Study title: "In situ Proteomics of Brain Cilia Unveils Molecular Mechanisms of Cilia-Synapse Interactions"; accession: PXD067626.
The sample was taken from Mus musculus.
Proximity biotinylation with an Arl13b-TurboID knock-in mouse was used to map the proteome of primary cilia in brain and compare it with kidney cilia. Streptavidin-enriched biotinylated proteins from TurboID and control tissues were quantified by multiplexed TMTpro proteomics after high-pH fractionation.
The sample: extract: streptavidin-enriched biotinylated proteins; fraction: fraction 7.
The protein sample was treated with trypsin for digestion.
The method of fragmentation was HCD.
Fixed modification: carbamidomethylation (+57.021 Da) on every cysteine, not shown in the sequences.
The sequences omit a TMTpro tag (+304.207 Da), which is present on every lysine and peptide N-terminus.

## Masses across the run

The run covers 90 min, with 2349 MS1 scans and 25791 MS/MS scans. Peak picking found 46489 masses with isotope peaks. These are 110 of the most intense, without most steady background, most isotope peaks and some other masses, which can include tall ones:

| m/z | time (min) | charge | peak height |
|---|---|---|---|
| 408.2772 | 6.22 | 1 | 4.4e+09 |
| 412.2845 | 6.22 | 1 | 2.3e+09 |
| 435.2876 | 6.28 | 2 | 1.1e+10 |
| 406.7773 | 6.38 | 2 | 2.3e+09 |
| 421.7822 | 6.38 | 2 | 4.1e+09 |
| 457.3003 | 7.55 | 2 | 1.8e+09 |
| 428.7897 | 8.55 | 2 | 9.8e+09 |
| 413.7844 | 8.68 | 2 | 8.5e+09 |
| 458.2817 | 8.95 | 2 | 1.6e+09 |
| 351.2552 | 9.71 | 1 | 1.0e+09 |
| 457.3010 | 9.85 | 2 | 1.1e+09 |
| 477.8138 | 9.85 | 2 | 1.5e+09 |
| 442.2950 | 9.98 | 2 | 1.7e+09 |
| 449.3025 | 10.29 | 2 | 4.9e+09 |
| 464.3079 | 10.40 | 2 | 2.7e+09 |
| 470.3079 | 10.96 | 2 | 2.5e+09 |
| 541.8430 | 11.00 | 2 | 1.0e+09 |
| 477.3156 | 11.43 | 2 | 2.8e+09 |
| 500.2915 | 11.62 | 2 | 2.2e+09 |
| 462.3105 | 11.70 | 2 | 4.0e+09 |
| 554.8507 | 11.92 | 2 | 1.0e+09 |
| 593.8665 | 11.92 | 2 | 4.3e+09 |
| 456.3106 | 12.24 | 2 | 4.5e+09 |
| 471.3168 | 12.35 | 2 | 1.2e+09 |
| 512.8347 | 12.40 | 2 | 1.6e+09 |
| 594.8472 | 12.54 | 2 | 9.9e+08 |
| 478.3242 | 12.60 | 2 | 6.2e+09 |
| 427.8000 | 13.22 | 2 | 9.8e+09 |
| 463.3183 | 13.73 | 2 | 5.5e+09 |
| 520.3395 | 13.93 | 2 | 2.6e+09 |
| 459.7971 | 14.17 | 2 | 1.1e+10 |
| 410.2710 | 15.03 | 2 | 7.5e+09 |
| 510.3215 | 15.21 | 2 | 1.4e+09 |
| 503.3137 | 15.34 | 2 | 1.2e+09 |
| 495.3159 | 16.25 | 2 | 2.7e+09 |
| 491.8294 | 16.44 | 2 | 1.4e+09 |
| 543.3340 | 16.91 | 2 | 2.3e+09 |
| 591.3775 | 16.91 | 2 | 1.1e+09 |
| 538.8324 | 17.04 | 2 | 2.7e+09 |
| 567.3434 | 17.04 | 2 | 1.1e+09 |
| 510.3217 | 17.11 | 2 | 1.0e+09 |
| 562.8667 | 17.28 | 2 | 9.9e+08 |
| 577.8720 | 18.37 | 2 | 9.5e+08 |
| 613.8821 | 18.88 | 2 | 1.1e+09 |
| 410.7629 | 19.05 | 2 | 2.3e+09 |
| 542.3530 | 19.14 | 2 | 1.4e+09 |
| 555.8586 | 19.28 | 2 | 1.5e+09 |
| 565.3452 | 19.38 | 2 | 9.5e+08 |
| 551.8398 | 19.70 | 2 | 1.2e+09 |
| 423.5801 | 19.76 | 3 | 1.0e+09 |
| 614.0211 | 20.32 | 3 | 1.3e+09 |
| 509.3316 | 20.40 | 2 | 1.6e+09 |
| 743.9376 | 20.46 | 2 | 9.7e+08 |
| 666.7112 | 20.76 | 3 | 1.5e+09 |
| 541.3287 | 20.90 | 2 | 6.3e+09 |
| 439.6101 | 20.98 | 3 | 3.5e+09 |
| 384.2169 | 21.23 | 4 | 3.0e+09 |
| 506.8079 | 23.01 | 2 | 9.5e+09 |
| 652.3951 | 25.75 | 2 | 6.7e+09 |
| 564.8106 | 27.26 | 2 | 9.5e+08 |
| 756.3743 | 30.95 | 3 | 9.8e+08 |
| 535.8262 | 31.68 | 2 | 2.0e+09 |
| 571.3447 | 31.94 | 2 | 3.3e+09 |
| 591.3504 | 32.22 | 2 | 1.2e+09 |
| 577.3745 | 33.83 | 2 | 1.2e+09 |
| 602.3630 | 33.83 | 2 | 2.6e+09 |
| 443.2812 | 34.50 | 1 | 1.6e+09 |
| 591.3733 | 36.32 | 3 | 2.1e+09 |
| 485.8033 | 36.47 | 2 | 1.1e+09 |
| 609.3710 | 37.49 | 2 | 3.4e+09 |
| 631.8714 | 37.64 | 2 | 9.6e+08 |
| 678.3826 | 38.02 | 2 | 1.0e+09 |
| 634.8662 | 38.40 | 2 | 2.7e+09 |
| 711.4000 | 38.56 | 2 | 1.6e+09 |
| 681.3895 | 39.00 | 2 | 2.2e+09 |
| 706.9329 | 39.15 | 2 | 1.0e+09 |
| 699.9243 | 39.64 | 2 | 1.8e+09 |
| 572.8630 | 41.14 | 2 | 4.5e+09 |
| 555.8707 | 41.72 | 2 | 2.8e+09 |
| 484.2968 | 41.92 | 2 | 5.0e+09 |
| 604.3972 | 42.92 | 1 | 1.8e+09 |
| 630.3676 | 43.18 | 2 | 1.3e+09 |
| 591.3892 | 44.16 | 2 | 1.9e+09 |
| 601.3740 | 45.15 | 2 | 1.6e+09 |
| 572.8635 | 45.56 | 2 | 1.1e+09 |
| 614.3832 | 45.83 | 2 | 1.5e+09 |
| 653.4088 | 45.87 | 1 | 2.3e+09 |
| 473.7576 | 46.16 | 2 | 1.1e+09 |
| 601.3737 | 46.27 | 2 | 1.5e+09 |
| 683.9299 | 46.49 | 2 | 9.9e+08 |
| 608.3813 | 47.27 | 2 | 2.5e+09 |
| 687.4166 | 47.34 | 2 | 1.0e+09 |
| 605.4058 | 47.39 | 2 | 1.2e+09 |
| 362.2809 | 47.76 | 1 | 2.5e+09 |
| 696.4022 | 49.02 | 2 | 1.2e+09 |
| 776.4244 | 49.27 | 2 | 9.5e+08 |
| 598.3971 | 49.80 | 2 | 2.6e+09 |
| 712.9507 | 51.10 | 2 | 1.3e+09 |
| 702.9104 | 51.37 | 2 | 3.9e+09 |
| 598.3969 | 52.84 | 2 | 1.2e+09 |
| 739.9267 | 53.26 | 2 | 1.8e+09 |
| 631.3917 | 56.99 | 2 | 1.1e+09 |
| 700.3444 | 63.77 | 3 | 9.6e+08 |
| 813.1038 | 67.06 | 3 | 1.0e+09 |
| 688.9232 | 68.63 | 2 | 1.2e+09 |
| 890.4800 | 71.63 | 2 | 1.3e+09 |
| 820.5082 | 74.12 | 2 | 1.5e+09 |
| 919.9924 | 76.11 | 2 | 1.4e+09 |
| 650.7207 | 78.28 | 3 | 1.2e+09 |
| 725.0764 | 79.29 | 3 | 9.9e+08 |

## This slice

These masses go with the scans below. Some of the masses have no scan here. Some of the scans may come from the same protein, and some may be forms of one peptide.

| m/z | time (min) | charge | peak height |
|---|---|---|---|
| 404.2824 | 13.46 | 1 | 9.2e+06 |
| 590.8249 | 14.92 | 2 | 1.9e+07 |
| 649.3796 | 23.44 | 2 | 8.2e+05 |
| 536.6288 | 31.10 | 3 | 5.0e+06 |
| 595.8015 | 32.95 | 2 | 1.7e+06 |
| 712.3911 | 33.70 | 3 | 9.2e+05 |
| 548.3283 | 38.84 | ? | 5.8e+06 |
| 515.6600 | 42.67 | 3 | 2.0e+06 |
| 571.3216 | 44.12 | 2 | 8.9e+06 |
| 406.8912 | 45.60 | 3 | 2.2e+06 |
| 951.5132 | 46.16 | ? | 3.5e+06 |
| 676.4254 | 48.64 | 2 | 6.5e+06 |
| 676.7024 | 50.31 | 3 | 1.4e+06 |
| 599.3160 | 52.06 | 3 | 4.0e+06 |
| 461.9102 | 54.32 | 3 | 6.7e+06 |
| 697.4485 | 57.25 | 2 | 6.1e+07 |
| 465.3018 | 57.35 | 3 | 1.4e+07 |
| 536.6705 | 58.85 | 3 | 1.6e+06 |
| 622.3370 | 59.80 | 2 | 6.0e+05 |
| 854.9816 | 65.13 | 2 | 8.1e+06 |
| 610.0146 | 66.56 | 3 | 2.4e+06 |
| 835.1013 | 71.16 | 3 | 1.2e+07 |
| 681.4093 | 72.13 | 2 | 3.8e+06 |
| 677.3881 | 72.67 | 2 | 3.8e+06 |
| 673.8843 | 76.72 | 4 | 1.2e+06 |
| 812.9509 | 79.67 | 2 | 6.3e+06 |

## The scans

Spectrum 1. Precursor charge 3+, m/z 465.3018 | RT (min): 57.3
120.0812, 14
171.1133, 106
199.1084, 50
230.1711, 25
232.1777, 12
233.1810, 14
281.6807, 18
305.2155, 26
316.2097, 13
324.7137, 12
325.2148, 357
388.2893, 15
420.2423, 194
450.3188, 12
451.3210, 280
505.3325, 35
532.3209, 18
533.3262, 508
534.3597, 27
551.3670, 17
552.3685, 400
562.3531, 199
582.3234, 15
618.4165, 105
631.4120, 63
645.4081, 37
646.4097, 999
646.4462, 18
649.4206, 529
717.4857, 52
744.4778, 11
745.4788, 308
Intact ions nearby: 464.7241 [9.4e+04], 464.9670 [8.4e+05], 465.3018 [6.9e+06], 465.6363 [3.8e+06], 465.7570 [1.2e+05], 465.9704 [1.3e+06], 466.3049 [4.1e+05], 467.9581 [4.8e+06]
Fragment assignments: {"171.1133": "int(PT-CO)", "199.1084": "int(PT)", "305.2155": "whole tag", "316.2097": "y3-H2O(2+)", "325.2148": "y3(2+)", "420.2423": "b1", "451.3210": "y1", "505.3325": "a2", "533.3262": "b2", "534.3597": "y2-H2O", "552.3685": "y2", "618.4165": "a3", "631.4120": "y3-H2O", "646.4097": "b3", "649.4206": "y3", "717.4857": "a4", "745.4788": "b4"}
First choice: DLLVPTK (secure, 98%)
From: Glutathione S-transferase LANCL1 (Lancl1, O89112) (or a close relative)

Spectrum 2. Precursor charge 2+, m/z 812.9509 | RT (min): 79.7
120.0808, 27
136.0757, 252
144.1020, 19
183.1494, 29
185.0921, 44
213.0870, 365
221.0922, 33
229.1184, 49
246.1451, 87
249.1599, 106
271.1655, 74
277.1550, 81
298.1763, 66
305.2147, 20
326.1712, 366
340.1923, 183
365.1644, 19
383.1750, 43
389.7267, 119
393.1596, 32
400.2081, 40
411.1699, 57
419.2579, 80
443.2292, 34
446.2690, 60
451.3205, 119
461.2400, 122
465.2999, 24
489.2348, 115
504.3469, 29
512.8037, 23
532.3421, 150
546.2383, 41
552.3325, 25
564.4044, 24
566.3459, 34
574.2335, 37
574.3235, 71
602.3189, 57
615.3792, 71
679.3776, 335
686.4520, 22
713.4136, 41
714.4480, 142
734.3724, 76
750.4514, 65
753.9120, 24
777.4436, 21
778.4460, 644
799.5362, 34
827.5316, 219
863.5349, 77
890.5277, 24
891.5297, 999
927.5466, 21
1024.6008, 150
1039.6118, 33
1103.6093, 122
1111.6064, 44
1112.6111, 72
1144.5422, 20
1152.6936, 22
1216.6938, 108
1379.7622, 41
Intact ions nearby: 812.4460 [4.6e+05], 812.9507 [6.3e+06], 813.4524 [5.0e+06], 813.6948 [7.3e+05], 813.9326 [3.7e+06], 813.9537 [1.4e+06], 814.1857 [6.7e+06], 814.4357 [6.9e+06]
Fragment assignments: {"136.0757": "imm Y", "185.0921": "int(PD-CO)", "213.0870": "int(PD)", "229.1184": "y2-NH3", "246.1451": "y2", "249.1599": "int(LY-CO)", "277.1550": "int(LY)", "305.2147": "whole tag", "326.1712": "int(IPD)", "419.2579": "b1", "489.2348": "int(PDLY)", "504.3469": "a2", "532.3421": "b2", "602.3189": "int(PDLYL)", "615.3792": "b3-CH4SO", "679.3776": "b3", "714.4480": "b4-CH4SO", "734.3724": "y6", "750.4514": "a4", "778.4460": "b4", "827.5316": "b5-CH4SO", "863.5349": "a5", "891.5297": "b5", "1039.6118": "b7-CH4SO", "1103.6093": "b7", "1152.6936": "b8-CH4SO", "1216.6938": "b8", "1379.7622": "b9"}
First choice: NIM[Oxidation]VIPDLYLN (secure, 99%)
From: Glutamate dehydrogenase 1, mitochondrial (Glud1, P26443)

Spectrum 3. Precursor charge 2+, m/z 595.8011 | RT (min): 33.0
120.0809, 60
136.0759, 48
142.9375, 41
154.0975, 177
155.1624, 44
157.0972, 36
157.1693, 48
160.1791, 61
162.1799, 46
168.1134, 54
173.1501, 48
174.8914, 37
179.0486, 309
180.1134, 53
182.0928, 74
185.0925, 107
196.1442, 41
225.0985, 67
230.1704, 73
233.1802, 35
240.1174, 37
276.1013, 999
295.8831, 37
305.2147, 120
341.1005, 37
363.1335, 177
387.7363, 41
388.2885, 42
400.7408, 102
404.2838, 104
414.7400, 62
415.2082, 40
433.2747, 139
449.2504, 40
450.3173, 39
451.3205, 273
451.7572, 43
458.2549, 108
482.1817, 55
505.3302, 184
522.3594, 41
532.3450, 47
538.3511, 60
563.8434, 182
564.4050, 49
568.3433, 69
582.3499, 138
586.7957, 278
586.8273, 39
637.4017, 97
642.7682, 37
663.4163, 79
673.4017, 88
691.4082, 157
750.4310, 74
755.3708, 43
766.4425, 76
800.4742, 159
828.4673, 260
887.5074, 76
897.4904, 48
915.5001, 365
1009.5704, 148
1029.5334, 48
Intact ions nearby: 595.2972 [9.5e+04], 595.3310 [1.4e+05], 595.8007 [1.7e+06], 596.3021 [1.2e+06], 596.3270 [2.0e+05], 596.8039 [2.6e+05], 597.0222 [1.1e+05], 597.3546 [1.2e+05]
Fragment assignments: {"157.0972": "int(SP-CO)", "179.0486": "y1", "185.0925": "int(SP)", "225.0985": "int(HS)", "276.1013": "y2", "305.2147": "whole tag", "363.1335": "y3", "404.2838": "b1", "414.7400": "b4(2+)", "449.2504": "b5-H2O(2+)", "458.2549": "b5(2+)", "482.1817": "y4-H2O", "505.3302": "b2", "586.7957": "prec-H2O(2+)", "663.4163": "a3", "673.4017": "b3-H2O", "691.4082": "b3", "800.4742": "a4", "828.4673": "b4", "887.5074": "a5", "897.4904": "b5-H2O", "915.5001": "b5"}
First choice: VTWHSPC (secure, 98%)
From: Malonyl-CoA decarboxylase, mitochondrial (Mlycd, Q99J39)

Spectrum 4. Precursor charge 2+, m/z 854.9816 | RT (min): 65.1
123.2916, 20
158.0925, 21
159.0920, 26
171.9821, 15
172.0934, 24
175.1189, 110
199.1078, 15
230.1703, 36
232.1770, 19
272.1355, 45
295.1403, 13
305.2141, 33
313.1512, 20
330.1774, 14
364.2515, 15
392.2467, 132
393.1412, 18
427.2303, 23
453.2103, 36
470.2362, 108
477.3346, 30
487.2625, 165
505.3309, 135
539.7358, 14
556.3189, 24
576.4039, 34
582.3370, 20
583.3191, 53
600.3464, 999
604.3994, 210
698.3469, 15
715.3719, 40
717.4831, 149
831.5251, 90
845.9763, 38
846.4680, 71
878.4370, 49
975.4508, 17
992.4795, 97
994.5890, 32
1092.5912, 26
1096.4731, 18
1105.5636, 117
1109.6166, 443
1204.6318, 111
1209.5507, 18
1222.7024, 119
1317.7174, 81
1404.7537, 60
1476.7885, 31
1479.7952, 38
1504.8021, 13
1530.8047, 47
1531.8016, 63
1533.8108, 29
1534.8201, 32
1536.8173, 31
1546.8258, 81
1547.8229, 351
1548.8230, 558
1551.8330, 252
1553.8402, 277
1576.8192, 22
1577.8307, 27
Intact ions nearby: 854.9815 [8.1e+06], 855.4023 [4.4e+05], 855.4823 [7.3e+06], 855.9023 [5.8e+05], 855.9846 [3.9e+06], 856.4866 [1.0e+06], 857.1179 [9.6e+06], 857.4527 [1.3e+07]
Fragment assignments: {"158.0925": "y1-NH3", "175.1189": "y1", "199.1078": "int(PT)", "272.1355": "y2-NH3", "295.1403": "int(PTN-H2O)", "305.2141": "whole tag", "313.1512": "int(PTN)", "364.2515": "a1", "392.2467": "b1", "393.1412": "int(NYD)", "470.2362": "y4-NH3", "477.3346": "a2", "487.2625": "y4", "505.3309": "b2", "576.4039": "a3", "582.3370": "y5-H2O", "583.3191": "y5-NH3", "600.3464": "y5", "604.3994": "b3", "698.3469": "y6-NH3", "715.3719": "y6", "717.4831": "b4", "831.5251": "b5", "845.9763": "prec-H2O(2+)", "846.4680": "prec-NH3(2+)", "878.4370": "y7", "975.4508": "y8-NH3", "992.4795": "y8", "994.5890": "b6", "1092.5912": "b7-NH3", "1105.5636": "y9", "1109.6166": "b7", "1204.6318": "y10", "1222.7024": "b8", "1317.7174": "y11"}
First choice: SLVINYDLPTNR (secure, 99%)
From: Eukaryotic initiation factor 4A-II (Eif4a2, P10630) (or a close relative)

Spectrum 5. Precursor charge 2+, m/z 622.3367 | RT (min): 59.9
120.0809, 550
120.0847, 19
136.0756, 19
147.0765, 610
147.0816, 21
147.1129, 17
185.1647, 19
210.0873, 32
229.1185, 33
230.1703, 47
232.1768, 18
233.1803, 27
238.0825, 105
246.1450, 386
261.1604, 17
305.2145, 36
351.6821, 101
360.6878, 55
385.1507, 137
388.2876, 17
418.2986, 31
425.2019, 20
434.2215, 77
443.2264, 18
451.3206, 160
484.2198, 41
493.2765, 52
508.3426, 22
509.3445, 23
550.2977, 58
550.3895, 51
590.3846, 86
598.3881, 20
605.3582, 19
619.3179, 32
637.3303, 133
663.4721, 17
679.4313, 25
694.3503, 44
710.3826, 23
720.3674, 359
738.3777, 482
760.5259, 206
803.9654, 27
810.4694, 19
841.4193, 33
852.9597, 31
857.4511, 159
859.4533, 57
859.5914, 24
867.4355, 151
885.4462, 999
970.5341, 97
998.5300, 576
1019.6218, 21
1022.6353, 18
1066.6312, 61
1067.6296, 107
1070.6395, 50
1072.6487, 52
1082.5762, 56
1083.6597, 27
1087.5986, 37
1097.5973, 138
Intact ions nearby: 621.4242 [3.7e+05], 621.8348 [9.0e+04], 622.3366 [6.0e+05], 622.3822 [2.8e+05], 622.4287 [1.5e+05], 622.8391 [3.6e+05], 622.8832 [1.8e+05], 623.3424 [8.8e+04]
Fragment assignments: {"120.0809": "imm F", "147.0765": "y1", "229.1185": "y2-NH3", "246.1450": "y2", "261.1604": "int(FI)", "305.2145": "whole tag", "493.2765": "b2", "550.2977": "b3", "619.3179": "b4-H2O", "637.3303": "b4", "710.3826": "a5", "720.3674": "b5-H2O", "738.3777": "b5", "857.4511": "a6", "867.4355": "b6-H2O", "885.4462": "b6", "970.5341": "a7", "998.5300": "b7", "1097.5973": "b8"}
First choice: GMGSTFIVQ (secure, 99%)
From: Mitochondrial outer membrane protein SLC25A46 (Slc25a46, Q9CQS4)

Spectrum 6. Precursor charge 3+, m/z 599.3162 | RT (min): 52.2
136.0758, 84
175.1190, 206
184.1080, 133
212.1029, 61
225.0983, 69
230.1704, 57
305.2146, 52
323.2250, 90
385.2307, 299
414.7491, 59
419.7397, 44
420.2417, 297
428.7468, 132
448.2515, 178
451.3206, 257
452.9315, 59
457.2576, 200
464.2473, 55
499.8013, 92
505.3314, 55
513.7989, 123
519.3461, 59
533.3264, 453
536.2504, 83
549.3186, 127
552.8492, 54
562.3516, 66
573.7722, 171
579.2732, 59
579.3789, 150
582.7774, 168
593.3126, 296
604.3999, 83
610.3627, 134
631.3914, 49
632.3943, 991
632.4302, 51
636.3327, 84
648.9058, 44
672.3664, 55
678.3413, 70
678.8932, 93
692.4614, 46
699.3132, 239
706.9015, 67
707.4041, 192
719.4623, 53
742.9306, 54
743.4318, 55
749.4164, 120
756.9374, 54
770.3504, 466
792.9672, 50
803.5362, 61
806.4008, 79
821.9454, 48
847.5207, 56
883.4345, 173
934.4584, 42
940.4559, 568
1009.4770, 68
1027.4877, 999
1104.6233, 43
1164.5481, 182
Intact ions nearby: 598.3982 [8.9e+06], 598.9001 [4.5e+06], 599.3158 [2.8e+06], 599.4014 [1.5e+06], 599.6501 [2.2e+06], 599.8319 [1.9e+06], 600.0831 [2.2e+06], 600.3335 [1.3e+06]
Fragment assignments: {"136.0758": "imm Y", "175.1190": "y1", "225.0983": "int(HS)", "305.2146": "whole tag", "385.2307": "b4(2+)", "419.7397": "b5-H2O(2+)", "420.2417": "b1", "428.7468": "b5(2+)", "448.2515": "b6-H2O(2+)", "457.2576": "b6(2+)", "505.3314": "a2", "513.7989": "b7(2+)", "533.3264": "b2", "536.2504": "y4", "549.3186": "b8(2+)", "573.7722": "y10-H2O(2+)", "582.7774": "y10(2+)", "593.3126": "prec-H2O(3+)", "604.3999": "a3", "632.3943": "b3", "672.3664": "b10-H2O(2+)", "699.3132": "y5", "770.3504": "y6", "883.4345": "y7", "940.4559": "y8", "1009.4770": "y9-H2O", "1027.4877": "y9", "1164.5481": "y10"}
First choice: DIVHSGLAYTMER (secure, 99%)
From: Glutamate dehydrogenase 1, mitochondrial (Glud1, P26443)

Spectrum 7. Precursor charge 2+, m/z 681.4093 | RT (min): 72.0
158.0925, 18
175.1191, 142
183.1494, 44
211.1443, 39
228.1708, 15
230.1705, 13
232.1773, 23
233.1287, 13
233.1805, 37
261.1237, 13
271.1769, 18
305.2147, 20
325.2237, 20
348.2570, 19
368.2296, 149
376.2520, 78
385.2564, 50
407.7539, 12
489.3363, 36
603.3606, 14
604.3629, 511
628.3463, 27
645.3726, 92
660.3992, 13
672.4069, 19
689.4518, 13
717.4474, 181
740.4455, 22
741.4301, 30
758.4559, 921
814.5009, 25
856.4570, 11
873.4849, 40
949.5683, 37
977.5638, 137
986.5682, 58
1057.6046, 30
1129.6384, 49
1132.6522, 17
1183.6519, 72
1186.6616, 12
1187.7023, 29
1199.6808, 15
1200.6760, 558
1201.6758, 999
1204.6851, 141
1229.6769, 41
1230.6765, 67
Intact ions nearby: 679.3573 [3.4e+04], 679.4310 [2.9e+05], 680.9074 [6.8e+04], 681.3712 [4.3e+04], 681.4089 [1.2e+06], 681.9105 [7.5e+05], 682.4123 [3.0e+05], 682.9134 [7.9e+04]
Fragment assignments: {"158.0925": "y1-NH3", "175.1191": "y1", "183.1494": "int(LP-CO)", "211.1443": "int(LP)", "233.1287": "int(PY-CO)", "261.1237": "int(PY)", "271.1769": "y2-NH3", "305.2147": "whole tag", "348.2570": "a1", "368.2296": "y3-NH3", "376.2520": "b1", "385.2564": "y3", "489.3363": "b2", "604.3629": "b3", "628.3463": "y5-NH3", "645.3726": "y5", "672.4069": "prec-H2O(2+)", "689.4518": "a4", "717.4474": "b4", "741.4301": "y6-NH3", "758.4559": "y6", "814.5009": "b5", "856.4570": "y7-NH3", "873.4849": "y7", "949.5683": "a6", "977.5638": "b6", "986.5682": "y8", "1187.7023": "b8"}
First choice: ALDLPYPLR (secure, 99%)
From: Zinc finger FYVE domain-containing protein 26 (Zfyve26, Q5DU37)

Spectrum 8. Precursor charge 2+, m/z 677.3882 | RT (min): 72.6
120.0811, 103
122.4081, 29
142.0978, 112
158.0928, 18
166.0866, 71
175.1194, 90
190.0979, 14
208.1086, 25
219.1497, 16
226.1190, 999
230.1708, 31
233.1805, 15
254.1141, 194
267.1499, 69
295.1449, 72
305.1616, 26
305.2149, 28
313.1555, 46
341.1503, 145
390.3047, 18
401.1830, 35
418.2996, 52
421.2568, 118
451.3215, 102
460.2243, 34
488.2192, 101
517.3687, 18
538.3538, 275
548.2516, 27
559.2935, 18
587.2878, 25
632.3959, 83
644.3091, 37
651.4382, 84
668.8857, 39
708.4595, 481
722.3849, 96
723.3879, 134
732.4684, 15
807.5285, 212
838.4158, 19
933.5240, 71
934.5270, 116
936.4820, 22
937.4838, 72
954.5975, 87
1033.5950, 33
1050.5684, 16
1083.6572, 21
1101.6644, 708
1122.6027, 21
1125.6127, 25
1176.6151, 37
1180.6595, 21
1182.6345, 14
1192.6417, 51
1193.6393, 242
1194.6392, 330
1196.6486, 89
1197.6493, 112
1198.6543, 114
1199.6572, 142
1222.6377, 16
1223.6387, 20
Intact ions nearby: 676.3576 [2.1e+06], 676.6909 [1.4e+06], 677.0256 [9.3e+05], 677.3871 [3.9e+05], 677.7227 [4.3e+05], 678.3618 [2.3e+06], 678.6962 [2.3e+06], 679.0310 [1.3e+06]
Fragment assignments: {"120.0811": "imm F", "158.0928": "y1-NH3", "175.1194": "y1", "305.1616": "y2-NH3", "305.2149": "whole tag", "390.3047": "a1", "418.2996": "b1", "421.2568": "y3", "517.3687": "b2", "632.3959": "b3", "722.3849": "y6", "933.5240": "b6", "936.4820": "y8"}
First choice: IVDVSDVFR (probable, 90%)
From: Aspartate--tRNA ligase, mitochondrial (Dars2, Q8BIP0)

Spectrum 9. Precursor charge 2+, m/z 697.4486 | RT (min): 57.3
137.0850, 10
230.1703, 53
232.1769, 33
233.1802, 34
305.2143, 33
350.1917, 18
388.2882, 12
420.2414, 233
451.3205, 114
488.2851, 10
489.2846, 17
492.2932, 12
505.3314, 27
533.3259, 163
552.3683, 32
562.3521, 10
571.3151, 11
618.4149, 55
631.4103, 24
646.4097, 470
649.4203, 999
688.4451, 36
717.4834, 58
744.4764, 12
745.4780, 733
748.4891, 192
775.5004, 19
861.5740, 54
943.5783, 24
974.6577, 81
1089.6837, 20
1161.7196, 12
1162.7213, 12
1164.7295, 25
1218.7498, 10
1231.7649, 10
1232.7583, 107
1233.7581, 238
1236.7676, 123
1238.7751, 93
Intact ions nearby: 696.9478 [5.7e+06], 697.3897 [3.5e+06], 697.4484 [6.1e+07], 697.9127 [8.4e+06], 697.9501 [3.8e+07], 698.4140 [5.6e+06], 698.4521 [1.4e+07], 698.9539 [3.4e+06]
Same neutral mass as scan 1, at another charge and at about the same time. The peaks in common include scan 1's b1, b2, b3, b4, y1, y2 and y3.
Fragment assignments: {"305.2143": "whole tag", "420.2414": "b1", "451.3205": "y1", "505.3314": "a2", "533.3259": "b2", "552.3683": "y2", "618.4149": "a3", "631.4103": "y3-H2O", "646.4097": "b3", "649.4203": "y3", "688.4451": "prec-H2O(2+)", "717.4834": "a4", "745.4780": "b4", "748.4891": "y4", "861.5740": "y5", "943.5783": "b6", "974.6577": "y6"}
First choice: DLLVPTK (probable, 90%)
From: Glutathione S-transferase LANCL1 (Lancl1, O89112) (or a close relative)

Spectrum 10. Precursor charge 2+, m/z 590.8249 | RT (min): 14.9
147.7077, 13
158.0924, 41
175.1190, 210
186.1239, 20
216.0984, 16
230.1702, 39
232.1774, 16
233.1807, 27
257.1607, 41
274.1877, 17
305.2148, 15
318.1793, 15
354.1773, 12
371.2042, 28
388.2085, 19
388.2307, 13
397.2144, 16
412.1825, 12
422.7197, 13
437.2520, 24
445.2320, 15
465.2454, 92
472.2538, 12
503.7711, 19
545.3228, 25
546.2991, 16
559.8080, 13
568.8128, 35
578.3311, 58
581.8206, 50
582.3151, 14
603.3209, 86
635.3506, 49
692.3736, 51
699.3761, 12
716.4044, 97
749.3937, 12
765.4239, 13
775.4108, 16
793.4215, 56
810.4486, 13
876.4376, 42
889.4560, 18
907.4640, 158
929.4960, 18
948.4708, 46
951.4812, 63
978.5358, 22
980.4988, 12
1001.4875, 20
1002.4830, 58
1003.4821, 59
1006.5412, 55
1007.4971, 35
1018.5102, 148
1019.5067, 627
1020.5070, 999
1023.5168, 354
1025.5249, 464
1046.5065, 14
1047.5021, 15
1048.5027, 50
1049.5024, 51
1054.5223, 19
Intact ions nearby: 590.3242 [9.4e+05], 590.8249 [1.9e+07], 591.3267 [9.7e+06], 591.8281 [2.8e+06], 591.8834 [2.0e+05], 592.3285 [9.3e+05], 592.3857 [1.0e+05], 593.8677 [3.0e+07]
Fragment assignments: {"158.0924": "y1-NH3", "175.1190": "y1", "216.0984": "int(GGT)", "257.1607": "y2-NH3", "274.1877": "y2", "305.2148": "whole tag", "371.2042": "y3-NH3", "388.2307": "y3", "437.2520": "a1", "465.2454": "b1", "472.2538": "y4-NH3", "546.2991": "y5", "578.3311": "b2", "581.8206": "prec-H2O(2+)", "582.3151": "prec-NH3(2+)", "603.3209": "y6", "635.3506": "b3", "692.3736": "b4", "699.3761": "y7-NH3", "716.4044": "y7", "765.4239": "a5", "775.4108": "b5-H2O", "793.4215": "b5", "889.4560": "b6-H2O", "907.4640": "b6", "978.5358": "a7", "1006.5412": "b7"}
First choice: CIGGTNVR (secure, 99%)
From: Eukaryotic initiation factor 4A-II (Eif4a2, P10630) (or a close relative)

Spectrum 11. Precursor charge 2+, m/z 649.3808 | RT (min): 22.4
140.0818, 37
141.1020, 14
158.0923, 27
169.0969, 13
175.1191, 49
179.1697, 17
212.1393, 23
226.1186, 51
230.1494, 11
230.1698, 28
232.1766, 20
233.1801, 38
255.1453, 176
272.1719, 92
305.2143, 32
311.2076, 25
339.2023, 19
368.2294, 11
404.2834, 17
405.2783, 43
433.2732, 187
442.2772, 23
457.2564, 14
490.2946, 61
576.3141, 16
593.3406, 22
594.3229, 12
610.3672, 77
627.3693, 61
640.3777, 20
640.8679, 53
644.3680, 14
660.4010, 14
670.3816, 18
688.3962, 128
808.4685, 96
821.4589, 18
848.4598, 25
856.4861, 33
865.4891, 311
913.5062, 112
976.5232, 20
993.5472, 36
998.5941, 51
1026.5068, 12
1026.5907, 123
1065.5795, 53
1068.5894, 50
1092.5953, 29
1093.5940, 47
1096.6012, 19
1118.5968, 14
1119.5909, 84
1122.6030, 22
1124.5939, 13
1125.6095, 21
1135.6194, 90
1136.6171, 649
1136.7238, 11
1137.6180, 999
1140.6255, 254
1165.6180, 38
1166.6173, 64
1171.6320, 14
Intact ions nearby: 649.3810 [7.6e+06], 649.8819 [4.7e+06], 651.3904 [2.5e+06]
Fragment assignments: {"158.0923": "y1-NH3", "175.1191": "y1", "226.1186": "int(PAG)", "255.1453": "y2-NH3", "272.1719": "y2", "305.2143": "whole tag", "339.2023": "int(PAGL)", "368.2294": "y3-NH3", "405.2783": "a1", "433.2732": "b1", "442.2772": "y4", "490.2946": "b2", "593.3406": "y6-NH3", "610.3672": "y6", "640.3777": "prec-H2O(2+)", "640.8679": "prec-NH3(2+)", "660.4010": "a4", "670.3816": "b4-H2O", "688.3962": "b4", "808.4685": "y8", "848.4598": "y9-NH3", "856.4861": "b6", "865.4891": "y9", "913.5062": "b7", "998.5941": "a8", "1026.5907": "b8"}
First choice: QGPTPAGLPR (secure, 99%)
From: Serine/threonine-protein kinase MRCK beta (Cdc42bpb, Q7TT50)

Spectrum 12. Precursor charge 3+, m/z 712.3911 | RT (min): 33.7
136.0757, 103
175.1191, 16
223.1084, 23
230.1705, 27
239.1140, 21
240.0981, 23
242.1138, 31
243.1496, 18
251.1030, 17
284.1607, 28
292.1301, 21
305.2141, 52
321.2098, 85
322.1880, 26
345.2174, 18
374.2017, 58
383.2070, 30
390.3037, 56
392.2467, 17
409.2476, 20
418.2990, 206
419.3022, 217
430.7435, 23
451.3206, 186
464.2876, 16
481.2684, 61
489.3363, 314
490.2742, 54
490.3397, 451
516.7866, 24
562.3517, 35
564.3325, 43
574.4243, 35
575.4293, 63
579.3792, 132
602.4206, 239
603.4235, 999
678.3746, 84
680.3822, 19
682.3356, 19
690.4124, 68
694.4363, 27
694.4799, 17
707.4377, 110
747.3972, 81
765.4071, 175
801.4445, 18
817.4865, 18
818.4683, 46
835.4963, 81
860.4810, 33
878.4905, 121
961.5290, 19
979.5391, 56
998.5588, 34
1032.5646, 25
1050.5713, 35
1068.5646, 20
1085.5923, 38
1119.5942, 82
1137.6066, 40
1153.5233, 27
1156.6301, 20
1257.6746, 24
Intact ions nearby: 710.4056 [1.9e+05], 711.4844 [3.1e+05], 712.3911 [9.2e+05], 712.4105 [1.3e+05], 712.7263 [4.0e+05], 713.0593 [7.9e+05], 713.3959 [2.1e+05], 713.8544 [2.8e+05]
Fragment assignments: {"136.0757": "imm Y", "305.2141": "whole tag", "392.2467": "b1", "451.3206": "y1", "562.3517": "y2-NH3", "564.3325": "b3", "579.3792": "y2", "678.3746": "b4", "690.4124": "y3-NH3", "707.4377": "y3", "747.3972": "b5-H2O", "765.4071": "b5", "817.4865": "y4-H2O", "818.4683": "y4-NH3", "835.4963": "y4", "860.4810": "b6-H2O", "878.4905": "b6", "961.5290": "b7-H2O", "979.5391": "b7", "998.5588": "y5", "1032.5646": "b8-H2O", "1050.5713": "b8", "1068.5646": "y6-NH3", "1085.5923": "y6", "1119.5942": "b9-H2O", "1137.6066": "b9", "1156.6301": "y7", "1257.6746": "y8"}
First choice: STANSITASYQQQK (secure, 99%)
From: Elongator complex protein 1 (Elp1, Q7TT37)

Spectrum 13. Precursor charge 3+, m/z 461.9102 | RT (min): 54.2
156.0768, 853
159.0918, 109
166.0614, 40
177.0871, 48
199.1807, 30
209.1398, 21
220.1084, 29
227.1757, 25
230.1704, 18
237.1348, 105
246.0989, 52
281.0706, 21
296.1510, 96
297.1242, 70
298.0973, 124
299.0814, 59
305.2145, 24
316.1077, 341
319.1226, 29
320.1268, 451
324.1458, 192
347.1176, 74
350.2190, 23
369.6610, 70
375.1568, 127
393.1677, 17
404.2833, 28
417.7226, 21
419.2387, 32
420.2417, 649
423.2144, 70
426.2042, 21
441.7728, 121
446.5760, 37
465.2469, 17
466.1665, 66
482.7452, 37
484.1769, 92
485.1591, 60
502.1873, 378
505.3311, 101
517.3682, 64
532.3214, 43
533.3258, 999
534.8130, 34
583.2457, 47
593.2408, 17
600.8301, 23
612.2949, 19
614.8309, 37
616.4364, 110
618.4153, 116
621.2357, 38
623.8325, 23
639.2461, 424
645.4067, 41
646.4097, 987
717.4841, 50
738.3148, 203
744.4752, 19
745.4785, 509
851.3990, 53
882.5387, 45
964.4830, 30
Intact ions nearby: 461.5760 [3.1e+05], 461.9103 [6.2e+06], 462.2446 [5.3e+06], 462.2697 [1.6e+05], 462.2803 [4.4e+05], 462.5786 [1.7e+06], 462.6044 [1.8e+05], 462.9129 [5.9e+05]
Fragment assignments: {"156.0768": "y1", "159.0918": "imm W", "199.1807": "int(LL-CO)", "209.1398": "int(VH-CO)", "227.1757": "int(LL)", "237.1348": "int(VH)", "296.1510": "int(HW-CO)", "298.0973": "y2-H2O", "305.2145": "whole tag", "316.1077": "y2", "319.1226": "int(WC-CO)", "320.1268": "y4(2+)", "324.1458": "int(HW)", "347.1176": "int(WC)", "350.2190": "int(LVH)", "369.6610": "y5(2+)", "420.2417": "b1", "423.2144": "int(VHW)", "426.2042": "y6(2+)", "441.7728": "b5(2+)", "482.7452": "y7(2+)", "484.1769": "y3-H2O", "502.1873": "y3", "505.3311": "a2", "533.3258": "b2", "534.8130": "b6(2+)", "583.2457": "int(VHWC)", "614.8309": "b7(2+)", "618.4153": "a3", "621.2357": "y4-H2O", "639.2461": "y4", "646.4097": "b3", "717.4841": "a4", "738.3148": "y5", "745.4785": "b4", "851.3990": "y6", "882.5387": "b5", "964.4830": "y7"}
First choice: DLLVHWCH (secure, 99%)
From: Glutathione S-transferase LANCL1 (Lancl1, O89112)

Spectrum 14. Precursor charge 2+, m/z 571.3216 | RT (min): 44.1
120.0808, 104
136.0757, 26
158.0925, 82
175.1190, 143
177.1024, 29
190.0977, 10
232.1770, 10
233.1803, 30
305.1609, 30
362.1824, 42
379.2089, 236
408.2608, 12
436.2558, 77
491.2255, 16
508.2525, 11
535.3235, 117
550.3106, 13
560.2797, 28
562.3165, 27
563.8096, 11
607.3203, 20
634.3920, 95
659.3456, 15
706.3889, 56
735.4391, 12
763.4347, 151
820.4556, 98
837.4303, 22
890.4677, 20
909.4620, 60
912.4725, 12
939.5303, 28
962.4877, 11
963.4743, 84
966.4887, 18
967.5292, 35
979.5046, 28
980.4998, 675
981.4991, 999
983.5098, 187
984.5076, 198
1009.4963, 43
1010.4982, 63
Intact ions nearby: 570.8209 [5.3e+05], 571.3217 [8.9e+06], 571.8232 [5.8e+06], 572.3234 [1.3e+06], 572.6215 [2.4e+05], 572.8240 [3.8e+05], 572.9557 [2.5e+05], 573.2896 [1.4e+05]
Fragment assignments: {"120.0808": "imm F", "158.0925": "y1-NH3", "175.1190": "y1", "305.1609": "y2-NH3", "362.1824": "y3-NH3", "379.2089": "y3", "408.2608": "a1", "436.2558": "b1", "491.2255": "y4-NH3", "508.2525": "y4", "535.3235": "b2", "562.3165": "prec-H2O(2+)", "607.3203": "y5", "634.3920": "b3", "706.3889": "y6", "735.4391": "a4", "763.4347": "b4", "820.4556": "b5", "939.5303": "a6", "967.5292": "b6"}
First choice: MVVEGFR (secure, 99%)
From: Zinc finger FYVE domain-containing protein 26 (Zfyve26, Q5DU37)

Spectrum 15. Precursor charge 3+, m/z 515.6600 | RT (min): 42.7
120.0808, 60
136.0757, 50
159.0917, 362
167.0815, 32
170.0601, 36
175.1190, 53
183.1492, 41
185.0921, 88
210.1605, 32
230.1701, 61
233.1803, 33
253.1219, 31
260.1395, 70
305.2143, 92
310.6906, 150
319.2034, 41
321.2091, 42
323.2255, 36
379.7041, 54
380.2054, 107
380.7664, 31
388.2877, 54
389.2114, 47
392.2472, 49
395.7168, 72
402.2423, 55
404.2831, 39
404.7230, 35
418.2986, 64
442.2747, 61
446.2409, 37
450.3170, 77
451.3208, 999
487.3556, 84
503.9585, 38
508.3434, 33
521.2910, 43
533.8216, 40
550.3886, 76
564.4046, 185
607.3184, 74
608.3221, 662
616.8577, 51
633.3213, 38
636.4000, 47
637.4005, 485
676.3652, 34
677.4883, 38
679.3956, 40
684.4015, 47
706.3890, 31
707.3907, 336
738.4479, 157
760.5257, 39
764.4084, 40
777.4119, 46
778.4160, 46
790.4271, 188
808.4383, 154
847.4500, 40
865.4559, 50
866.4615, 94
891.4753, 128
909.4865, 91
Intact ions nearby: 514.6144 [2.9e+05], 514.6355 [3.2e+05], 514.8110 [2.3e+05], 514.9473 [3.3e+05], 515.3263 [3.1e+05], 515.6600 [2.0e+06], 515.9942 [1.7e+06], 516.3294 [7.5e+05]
Fragment assignments: {"305.2143": "whole tag", "380.7664": "y4(2+)", "442.2747": "b1", "451.3208": "y1", "550.3886": "y2", "684.4015": "b3", "760.5257": "y4"}
First choice: HIETPLVK (secure, 98%)
From: Phosphatidate phosphatase LPIN2 (Lpin2, Q99PI5)

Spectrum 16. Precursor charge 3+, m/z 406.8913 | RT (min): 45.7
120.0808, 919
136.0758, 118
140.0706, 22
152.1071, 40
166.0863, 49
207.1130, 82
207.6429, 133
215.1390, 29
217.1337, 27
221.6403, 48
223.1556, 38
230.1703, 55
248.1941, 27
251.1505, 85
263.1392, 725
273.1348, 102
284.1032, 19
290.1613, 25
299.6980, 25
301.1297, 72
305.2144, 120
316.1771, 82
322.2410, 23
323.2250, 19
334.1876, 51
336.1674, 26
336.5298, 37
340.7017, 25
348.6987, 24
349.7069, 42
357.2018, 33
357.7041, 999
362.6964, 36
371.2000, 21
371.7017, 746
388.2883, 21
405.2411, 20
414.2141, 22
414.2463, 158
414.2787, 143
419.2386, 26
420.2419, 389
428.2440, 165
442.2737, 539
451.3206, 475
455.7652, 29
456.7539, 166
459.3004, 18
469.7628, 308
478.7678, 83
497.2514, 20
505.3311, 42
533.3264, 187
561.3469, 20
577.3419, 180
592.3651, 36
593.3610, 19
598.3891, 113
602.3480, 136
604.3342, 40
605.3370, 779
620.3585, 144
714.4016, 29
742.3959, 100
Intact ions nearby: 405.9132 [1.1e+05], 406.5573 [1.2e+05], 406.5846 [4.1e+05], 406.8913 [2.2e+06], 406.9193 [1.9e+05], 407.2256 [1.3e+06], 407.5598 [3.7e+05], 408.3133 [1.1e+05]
Fragment assignments: {"120.0808": "imm F", "136.0758": "imm Y", "166.0863": "y1", "215.1390": "int(LT)", "221.6403": "b1(2+)", "223.1556": "int(HL-CO)", "251.1505": "int(HL)", "263.1392": "y2", "273.1348": "int(YH-CO)", "301.1297": "int(YH)", "305.2144": "whole tag", "362.6964": "b3-H2O(2+)", "371.7017": "b3(2+)", "414.2141": "int(YHL)", "414.2787": "a1", "419.2386": "b4-H2O(2+)", "428.2440": "b4(2+)", "442.2737": "b1", "469.7628": "b5-H2O(2+)", "478.7678": "b5(2+)", "577.3419": "a2", "605.3370": "b2", "714.4016": "a3", "742.3959": "b3"}
First choice: HYHLTPF (probable, 95%)
From: Mitochondrial outer membrane protein SLC25A46 (Slc25a46, Q9CQS4)

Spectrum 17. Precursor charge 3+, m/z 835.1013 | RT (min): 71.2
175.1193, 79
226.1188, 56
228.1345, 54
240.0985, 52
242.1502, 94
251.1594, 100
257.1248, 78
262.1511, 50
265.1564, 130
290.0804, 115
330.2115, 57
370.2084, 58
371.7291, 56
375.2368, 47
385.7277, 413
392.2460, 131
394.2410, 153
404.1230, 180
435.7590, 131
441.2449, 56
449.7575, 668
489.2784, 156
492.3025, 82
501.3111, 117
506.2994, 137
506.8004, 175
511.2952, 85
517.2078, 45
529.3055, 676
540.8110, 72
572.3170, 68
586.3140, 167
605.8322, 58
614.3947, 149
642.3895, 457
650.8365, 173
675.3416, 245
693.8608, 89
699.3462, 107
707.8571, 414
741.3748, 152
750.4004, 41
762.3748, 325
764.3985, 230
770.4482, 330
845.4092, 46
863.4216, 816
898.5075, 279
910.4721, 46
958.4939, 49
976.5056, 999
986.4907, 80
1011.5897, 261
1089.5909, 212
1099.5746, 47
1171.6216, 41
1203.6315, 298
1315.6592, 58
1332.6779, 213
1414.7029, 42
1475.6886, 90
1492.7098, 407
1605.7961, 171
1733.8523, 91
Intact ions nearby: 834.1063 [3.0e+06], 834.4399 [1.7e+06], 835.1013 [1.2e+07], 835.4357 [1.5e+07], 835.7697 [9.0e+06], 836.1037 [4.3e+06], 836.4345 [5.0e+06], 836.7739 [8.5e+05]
Fragment assignments: {"175.1193": "y1", "228.1345": "int(NI)", "242.1502": "int(IQ)", "257.1248": "int(QQ)", "262.1511": "y2", "265.1564": "b2(2+)", "290.0804": "int(CE)", "370.2084": "int(IQQ)", "375.2368": "y3", "385.7277": "b4(2+)", "392.2460": "b1", "404.1230": "int(CEN)", "441.2449": "b5-NH3(2+)", "449.7575": "b5(2+)", "489.2784": "y4", "501.3111": "a2", "506.2994": "b6(2+)", "506.8004": "b6(2+) M+1", "511.2952": "b2-H2O", "517.2078": "int(ICEN)", "529.3055": "b2", "586.3140": "b7(2+)", "614.3947": "a3", "642.3895": "b3", "650.8365": "b8(2+)", "675.3416": "y6", "699.3462": "b9-NH3(2+)", "707.8571": "b9(2+)", "762.3748": "y7", "764.3985": "b10(2+)", "770.4482": "b4", "845.4092": "y8-H2O", "863.4216": "y8", "898.5075": "b5", "958.4939": "y9-H2O", "976.5056": "y9", "1011.5897": "b6", "1089.5909": "y10", "1171.6216": "b7", "1203.6315": "y11", "1315.6592": "y12-NH3", "1332.6779": "y12", "1414.7029": "b9", "1475.6886": "y13-NH3", "1492.7098": "y13", "1605.7961": "y14", "1733.8523": "y15"}
First choice: SHIQQICENILTSGENLSR (secure, 99%)
From: Glutathione S-transferase LANCL1 (Lancl1, O89112)

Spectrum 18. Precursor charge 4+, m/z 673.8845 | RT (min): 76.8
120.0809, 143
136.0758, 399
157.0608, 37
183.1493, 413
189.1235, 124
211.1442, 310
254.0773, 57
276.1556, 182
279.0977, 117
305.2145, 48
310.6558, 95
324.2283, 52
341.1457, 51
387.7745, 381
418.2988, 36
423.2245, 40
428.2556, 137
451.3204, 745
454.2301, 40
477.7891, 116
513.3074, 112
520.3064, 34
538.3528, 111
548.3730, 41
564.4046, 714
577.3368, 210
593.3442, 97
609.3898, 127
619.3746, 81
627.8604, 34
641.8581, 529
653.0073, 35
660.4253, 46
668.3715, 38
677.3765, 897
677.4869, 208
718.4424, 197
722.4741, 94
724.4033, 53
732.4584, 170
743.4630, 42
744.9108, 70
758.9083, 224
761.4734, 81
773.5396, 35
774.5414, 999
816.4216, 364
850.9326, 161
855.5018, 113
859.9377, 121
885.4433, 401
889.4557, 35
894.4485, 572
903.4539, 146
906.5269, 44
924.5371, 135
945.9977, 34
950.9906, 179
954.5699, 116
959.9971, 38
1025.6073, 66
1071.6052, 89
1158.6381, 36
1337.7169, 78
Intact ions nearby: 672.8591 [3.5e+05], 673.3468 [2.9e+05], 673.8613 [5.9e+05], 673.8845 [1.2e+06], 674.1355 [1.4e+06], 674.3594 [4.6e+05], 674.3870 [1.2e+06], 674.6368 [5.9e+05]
Fragment assignments: {"136.0758": "imm Y", "183.1493": "int(LP-CO)", "211.1442": "int(LP)", "279.0977": "int(YD)", "305.2145": "whole tag", "324.2283": "int(LPL)", "387.7745": "y4(2+)", "428.2556": "b5(2+)", "451.3204": "y1", "477.7891": "b6(2+)", "513.3074": "b7(2+)", "520.3064": "b2", "564.4046": "y2", "577.3368": "b8(2+)", "619.3746": "b3", "641.8581": "b9(2+)", "668.3715": "b10-H2O(2+)", "677.3765": "b10(2+)", "677.4869": "y3", "718.4424": "b4", "758.9083": "b11(2+)", "774.5414": "y4", "816.4216": "b12(2+)", "850.9326": "b13-H2O(2+)", "855.5018": "b5", "859.9377": "b13(2+)", "894.4485": "b14-H2O(2+)", "903.4539": "b14(2+)", "950.9906": "b15-H2O(2+)", "954.5699": "b6", "959.9971": "b15(2+)", "1025.6073": "b7"}
First choice: SQVVHVAQEAYDSSLPLIK (secure, 99%)
From: Serine/threonine-protein kinase MRCK beta (Cdc42bpb, Q7TT50)

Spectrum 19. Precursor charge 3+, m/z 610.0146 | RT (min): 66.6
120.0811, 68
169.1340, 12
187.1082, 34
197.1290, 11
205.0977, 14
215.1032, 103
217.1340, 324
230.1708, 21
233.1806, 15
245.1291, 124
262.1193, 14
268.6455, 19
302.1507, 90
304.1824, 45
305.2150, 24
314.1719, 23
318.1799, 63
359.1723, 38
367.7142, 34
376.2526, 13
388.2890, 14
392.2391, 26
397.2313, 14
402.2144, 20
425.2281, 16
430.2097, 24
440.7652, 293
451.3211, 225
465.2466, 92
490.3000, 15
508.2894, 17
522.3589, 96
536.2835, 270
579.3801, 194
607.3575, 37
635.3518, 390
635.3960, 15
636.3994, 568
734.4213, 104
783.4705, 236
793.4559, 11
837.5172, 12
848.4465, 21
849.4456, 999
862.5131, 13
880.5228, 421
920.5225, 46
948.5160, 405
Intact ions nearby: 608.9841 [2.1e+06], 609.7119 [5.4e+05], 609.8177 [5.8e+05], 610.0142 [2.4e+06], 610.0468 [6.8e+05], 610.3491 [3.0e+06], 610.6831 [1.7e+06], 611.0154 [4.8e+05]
Fragment assignments: {"120.0811": "imm F", "169.1340": "int(VP-CO)", "187.1082": "int(VD-CO)", "197.1290": "int(VP)", "205.0977": "int(FG)", "215.1032": "int(VD)", "217.1340": "int(PF-CO)", "245.1291": "int(PF)", "262.1193": "int(FGG)", "302.1507": "int(PFG)", "305.2150": "whole tag", "314.1719": "int(VVD)", "359.1723": "int(PFGG)", "392.2391": "y5(2+)", "430.2097": "int(PFGGA)", "440.7652": "y6(2+)", "451.3211": "y1", "465.2466": "b1", "490.3000": "y7(2+)", "508.2894": "a2", "522.3589": "y2", "536.2835": "b2", "579.3801": "y3", "607.3575": "a3", "635.3518": "b3", "636.3994": "y4", "734.4213": "b4", "783.4705": "y5", "849.4456": "b5", "880.5228": "y6", "920.5225": "a6", "948.5160": "b6"}
First choice: CAVVDVPFGGAK (secure, 99%)
From: Glutamate dehydrogenase 1, mitochondrial (Glud1, P26443)

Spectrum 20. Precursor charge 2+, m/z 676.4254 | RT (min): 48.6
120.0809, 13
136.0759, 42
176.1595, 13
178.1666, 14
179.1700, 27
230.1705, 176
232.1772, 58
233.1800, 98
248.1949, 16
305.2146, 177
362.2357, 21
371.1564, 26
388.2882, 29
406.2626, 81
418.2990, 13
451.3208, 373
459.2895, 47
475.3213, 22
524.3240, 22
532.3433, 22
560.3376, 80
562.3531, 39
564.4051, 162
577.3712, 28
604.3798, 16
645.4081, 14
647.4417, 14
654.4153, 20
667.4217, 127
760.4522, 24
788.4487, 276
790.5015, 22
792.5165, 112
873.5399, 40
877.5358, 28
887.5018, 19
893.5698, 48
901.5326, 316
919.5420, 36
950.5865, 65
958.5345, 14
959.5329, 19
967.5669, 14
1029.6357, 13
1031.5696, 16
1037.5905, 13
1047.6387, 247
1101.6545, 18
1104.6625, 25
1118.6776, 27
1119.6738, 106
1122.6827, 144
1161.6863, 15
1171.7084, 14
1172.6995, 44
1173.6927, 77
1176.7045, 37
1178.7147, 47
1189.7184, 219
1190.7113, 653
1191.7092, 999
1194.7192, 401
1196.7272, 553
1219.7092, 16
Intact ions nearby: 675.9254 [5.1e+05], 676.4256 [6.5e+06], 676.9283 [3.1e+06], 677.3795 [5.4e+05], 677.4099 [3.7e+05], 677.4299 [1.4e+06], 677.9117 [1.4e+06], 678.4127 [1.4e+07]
Fragment assignments: {"305.2146": "whole tag", "451.3208": "y1", "459.2895": "b2", "532.3433": "a3", "560.3376": "b3", "564.4051": "y2", "667.4217": "prec-H2O(2+)", "760.4522": "a5", "788.4487": "b5", "792.5165": "y4", "873.5399": "a6", "893.5698": "y5", "901.5326": "b6", "950.5865": "y6"}
First choice: PGTDLLK (uncertain, 55%)
From: Sphingosine-1-phosphate lyase 1 (Sgpl1, Q8R0X7), if the peptide is right

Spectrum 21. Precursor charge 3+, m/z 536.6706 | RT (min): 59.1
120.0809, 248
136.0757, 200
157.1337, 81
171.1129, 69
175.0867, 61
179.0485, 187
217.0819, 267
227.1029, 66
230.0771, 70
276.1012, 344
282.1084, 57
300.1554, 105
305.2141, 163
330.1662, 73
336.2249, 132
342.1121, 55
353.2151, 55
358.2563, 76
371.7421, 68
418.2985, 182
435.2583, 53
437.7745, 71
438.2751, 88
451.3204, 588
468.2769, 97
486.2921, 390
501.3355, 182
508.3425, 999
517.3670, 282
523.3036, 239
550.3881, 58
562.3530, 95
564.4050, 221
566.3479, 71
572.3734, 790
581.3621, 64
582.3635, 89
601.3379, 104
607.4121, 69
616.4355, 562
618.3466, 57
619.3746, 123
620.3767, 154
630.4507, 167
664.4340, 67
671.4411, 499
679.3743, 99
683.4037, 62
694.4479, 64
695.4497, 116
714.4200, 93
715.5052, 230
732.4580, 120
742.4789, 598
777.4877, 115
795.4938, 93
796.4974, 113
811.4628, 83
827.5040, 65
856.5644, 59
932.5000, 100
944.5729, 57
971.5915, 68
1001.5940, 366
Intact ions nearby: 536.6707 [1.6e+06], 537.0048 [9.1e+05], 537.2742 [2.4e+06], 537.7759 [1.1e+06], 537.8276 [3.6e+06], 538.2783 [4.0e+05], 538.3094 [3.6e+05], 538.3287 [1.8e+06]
Fragment assignments: {"230.0771": "int(GDG)", "305.2141": "whole tag", "418.2985": "b1", "451.3204": "y1", "508.3425": "y2", "517.3670": "b2", "607.4121": "y3", "616.4355": "b3", "664.4340": "y4", "715.5052": "b4", "944.5729": "b7", "1001.5940": "b8"}
First choice: LVVVGDGGVGK (secure, 99%)
From: Ras-related protein M-Ras (Mras, O08989)

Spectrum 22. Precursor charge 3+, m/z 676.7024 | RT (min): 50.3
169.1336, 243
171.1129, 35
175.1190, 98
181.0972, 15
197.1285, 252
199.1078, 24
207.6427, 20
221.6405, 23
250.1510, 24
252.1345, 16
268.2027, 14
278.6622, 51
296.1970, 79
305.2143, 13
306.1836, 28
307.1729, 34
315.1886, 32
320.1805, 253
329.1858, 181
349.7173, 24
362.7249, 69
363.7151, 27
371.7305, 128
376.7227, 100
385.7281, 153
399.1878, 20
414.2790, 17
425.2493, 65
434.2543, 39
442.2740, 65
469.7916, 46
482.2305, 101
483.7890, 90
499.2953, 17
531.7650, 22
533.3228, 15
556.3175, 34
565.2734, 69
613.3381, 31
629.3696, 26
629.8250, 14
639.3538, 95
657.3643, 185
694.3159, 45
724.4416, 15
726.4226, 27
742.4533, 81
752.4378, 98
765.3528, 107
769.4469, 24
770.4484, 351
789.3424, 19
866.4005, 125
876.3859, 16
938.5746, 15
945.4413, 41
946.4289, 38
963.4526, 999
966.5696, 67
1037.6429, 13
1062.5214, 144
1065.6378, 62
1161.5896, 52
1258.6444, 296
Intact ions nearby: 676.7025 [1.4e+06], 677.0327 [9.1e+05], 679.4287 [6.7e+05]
Fragment assignments: {"169.1336": "int(PV-CO)", "171.1129": "int(PT-CO)", "175.1190": "y1", "181.0972": "int(PT-H2O)", "197.1285": "int(PV)", "199.1078": "int(PT)", "221.6405": "b1(2+)", "250.1510": "b2(2+)", "278.6622": "b3(2+)", "296.1970": "int(PVV)", "305.2143": "whole tag", "320.1805": "b4-H2O(2+)", "329.1858": "b4(2+)", "376.7227": "b5-H2O(2+)", "385.7281": "b5(2+)", "399.1878": "int(PTAE)", "414.2790": "a1", "425.2493": "b6-H2O(2+)", "434.2543": "b6(2+)", "442.2740": "b1", "482.2305": "y8(2+)", "483.7890": "b7(2+)", "499.2953": "b2", "531.7650": "y9(2+)", "533.3228": "b8(2+)", "556.3175": "b3", "565.2734": "y4", "629.3696": "a4", "629.8250": "y11(2+)", "639.3538": "b4-H2O", "657.3643": "b4", "694.3159": "y5", "742.4533": "a5", "752.4378": "b5-H2O", "765.3528": "y6", "770.4484": "b5", "866.4005": "y7", "938.5746": "a7", "945.4413": "y8-H2O", "946.4289": "y8-NH3", "963.4526": "y8", "966.5696": "b7", "1037.6429": "a8", "1062.5214": "y9", "1065.6378": "b8", "1161.5896": "y10", "1258.6444": "y11"}
First choice: HGGTIPVVPTAEFQDR (secure, 99%)
From: Glutamate dehydrogenase 1, mitochondrial (Glud1, P26443)

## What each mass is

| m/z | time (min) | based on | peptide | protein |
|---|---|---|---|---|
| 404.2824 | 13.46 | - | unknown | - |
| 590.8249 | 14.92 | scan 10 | CIGGTNVR | Eif4a2 (or a close relative) |
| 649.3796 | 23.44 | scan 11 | QGPTPAGLPR | Cdc42bpb |
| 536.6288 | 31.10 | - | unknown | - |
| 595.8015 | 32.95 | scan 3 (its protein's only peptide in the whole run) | VTWHSPC | Mlycd (rests on one peptide) |
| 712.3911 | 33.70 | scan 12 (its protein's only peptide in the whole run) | STANSITASYQQQK | Elp1 (rests on one peptide) |
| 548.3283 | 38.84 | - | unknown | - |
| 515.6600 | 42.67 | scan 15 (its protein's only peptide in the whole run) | HIETPLVK | Lpin2 (rests on one peptide) |
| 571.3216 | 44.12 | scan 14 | MVVEGFR | Zfyve26 |
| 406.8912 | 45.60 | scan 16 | HYHLTPF | Slc25a46 |
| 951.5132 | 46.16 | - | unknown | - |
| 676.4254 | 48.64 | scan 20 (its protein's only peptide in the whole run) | PGTDLLK (uncertain) | Sgpl1, if the peptide is right (rests on one peptide) |
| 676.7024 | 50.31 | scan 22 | HGGTIPVVPTAEFQDR | Glud1 |
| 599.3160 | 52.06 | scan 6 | DIVHSGLAYTMER | Glud1 |
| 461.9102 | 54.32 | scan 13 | DLLVHWCH | Lancl1 |
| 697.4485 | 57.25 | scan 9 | DLLVPTK | Lancl1 (or a close relative) |
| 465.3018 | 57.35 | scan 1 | DLLVPTK | Lancl1 (or a close relative) |
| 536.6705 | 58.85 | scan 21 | LVVVGDGGVGK | Mras |
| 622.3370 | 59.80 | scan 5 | GMGSTFIVQ | Slc25a46 |
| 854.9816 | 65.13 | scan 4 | SLVINYDLPTNR | Eif4a2 (or a close relative) |
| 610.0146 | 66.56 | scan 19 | CAVVDVPFGGAK | Glud1 |
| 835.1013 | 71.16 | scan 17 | SHIQQICENILTSGENLSR | Lancl1 |
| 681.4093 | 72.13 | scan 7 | ALDLPYPLR | Zfyve26 |
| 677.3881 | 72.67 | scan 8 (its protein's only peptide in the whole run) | IVDVSDVFR | Dars2 (rests on one peptide) |
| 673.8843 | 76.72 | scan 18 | SQVVHVAQEAYDSSLPLIK | Cdc42bpb |
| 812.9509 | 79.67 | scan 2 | NIM[Oxidation]VIPDLYLN | Glud1 |

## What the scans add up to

- Scans 1, 9, 13 and 17: 3 peptides of Glutathione S-transferase LANCL1 (Lancl1, O89112). These scans cover residues 177-195, 270-277 and 385-391 of its 399 residues. 1 of the peptides could also come from a close relative.
- Scans 2, 6, 19 and 22: 4 peptides of Glutamate dehydrogenase 1, mitochondrial (Glud1, P26443). These scans cover residues 172-183, 421-431, 481-496 and 504-516 of its 558 residues.
- Scans 4 and 10: 2 peptides of Eukaryotic initiation factor 4A-II (Eif4a2, P10630). These scans cover residues 135-142 and 343-354 of its 407 residues. Each could also come from a close relative.
- Scans 5 and 16: 2 peptides of Mitochondrial outer membrane protein SLC25A46 (Slc25a46, Q9CQS4). These scans cover residues 135-141 and 162-170 of its 418 residues.
- Scans 7 and 14: 2 peptides of Zinc finger FYVE domain-containing protein 26 (Zfyve26, Q5DU37). These scans cover residues 1718-1726 and 1841-1847 of its 2529 residues.
- Scans 11 and 18: 2 peptides of Serine/threonine-protein kinase MRCK beta (Cdc42bpb, Q7TT50). These scans cover residues 1224-1242 and 1622-1631 of its 1713 residues.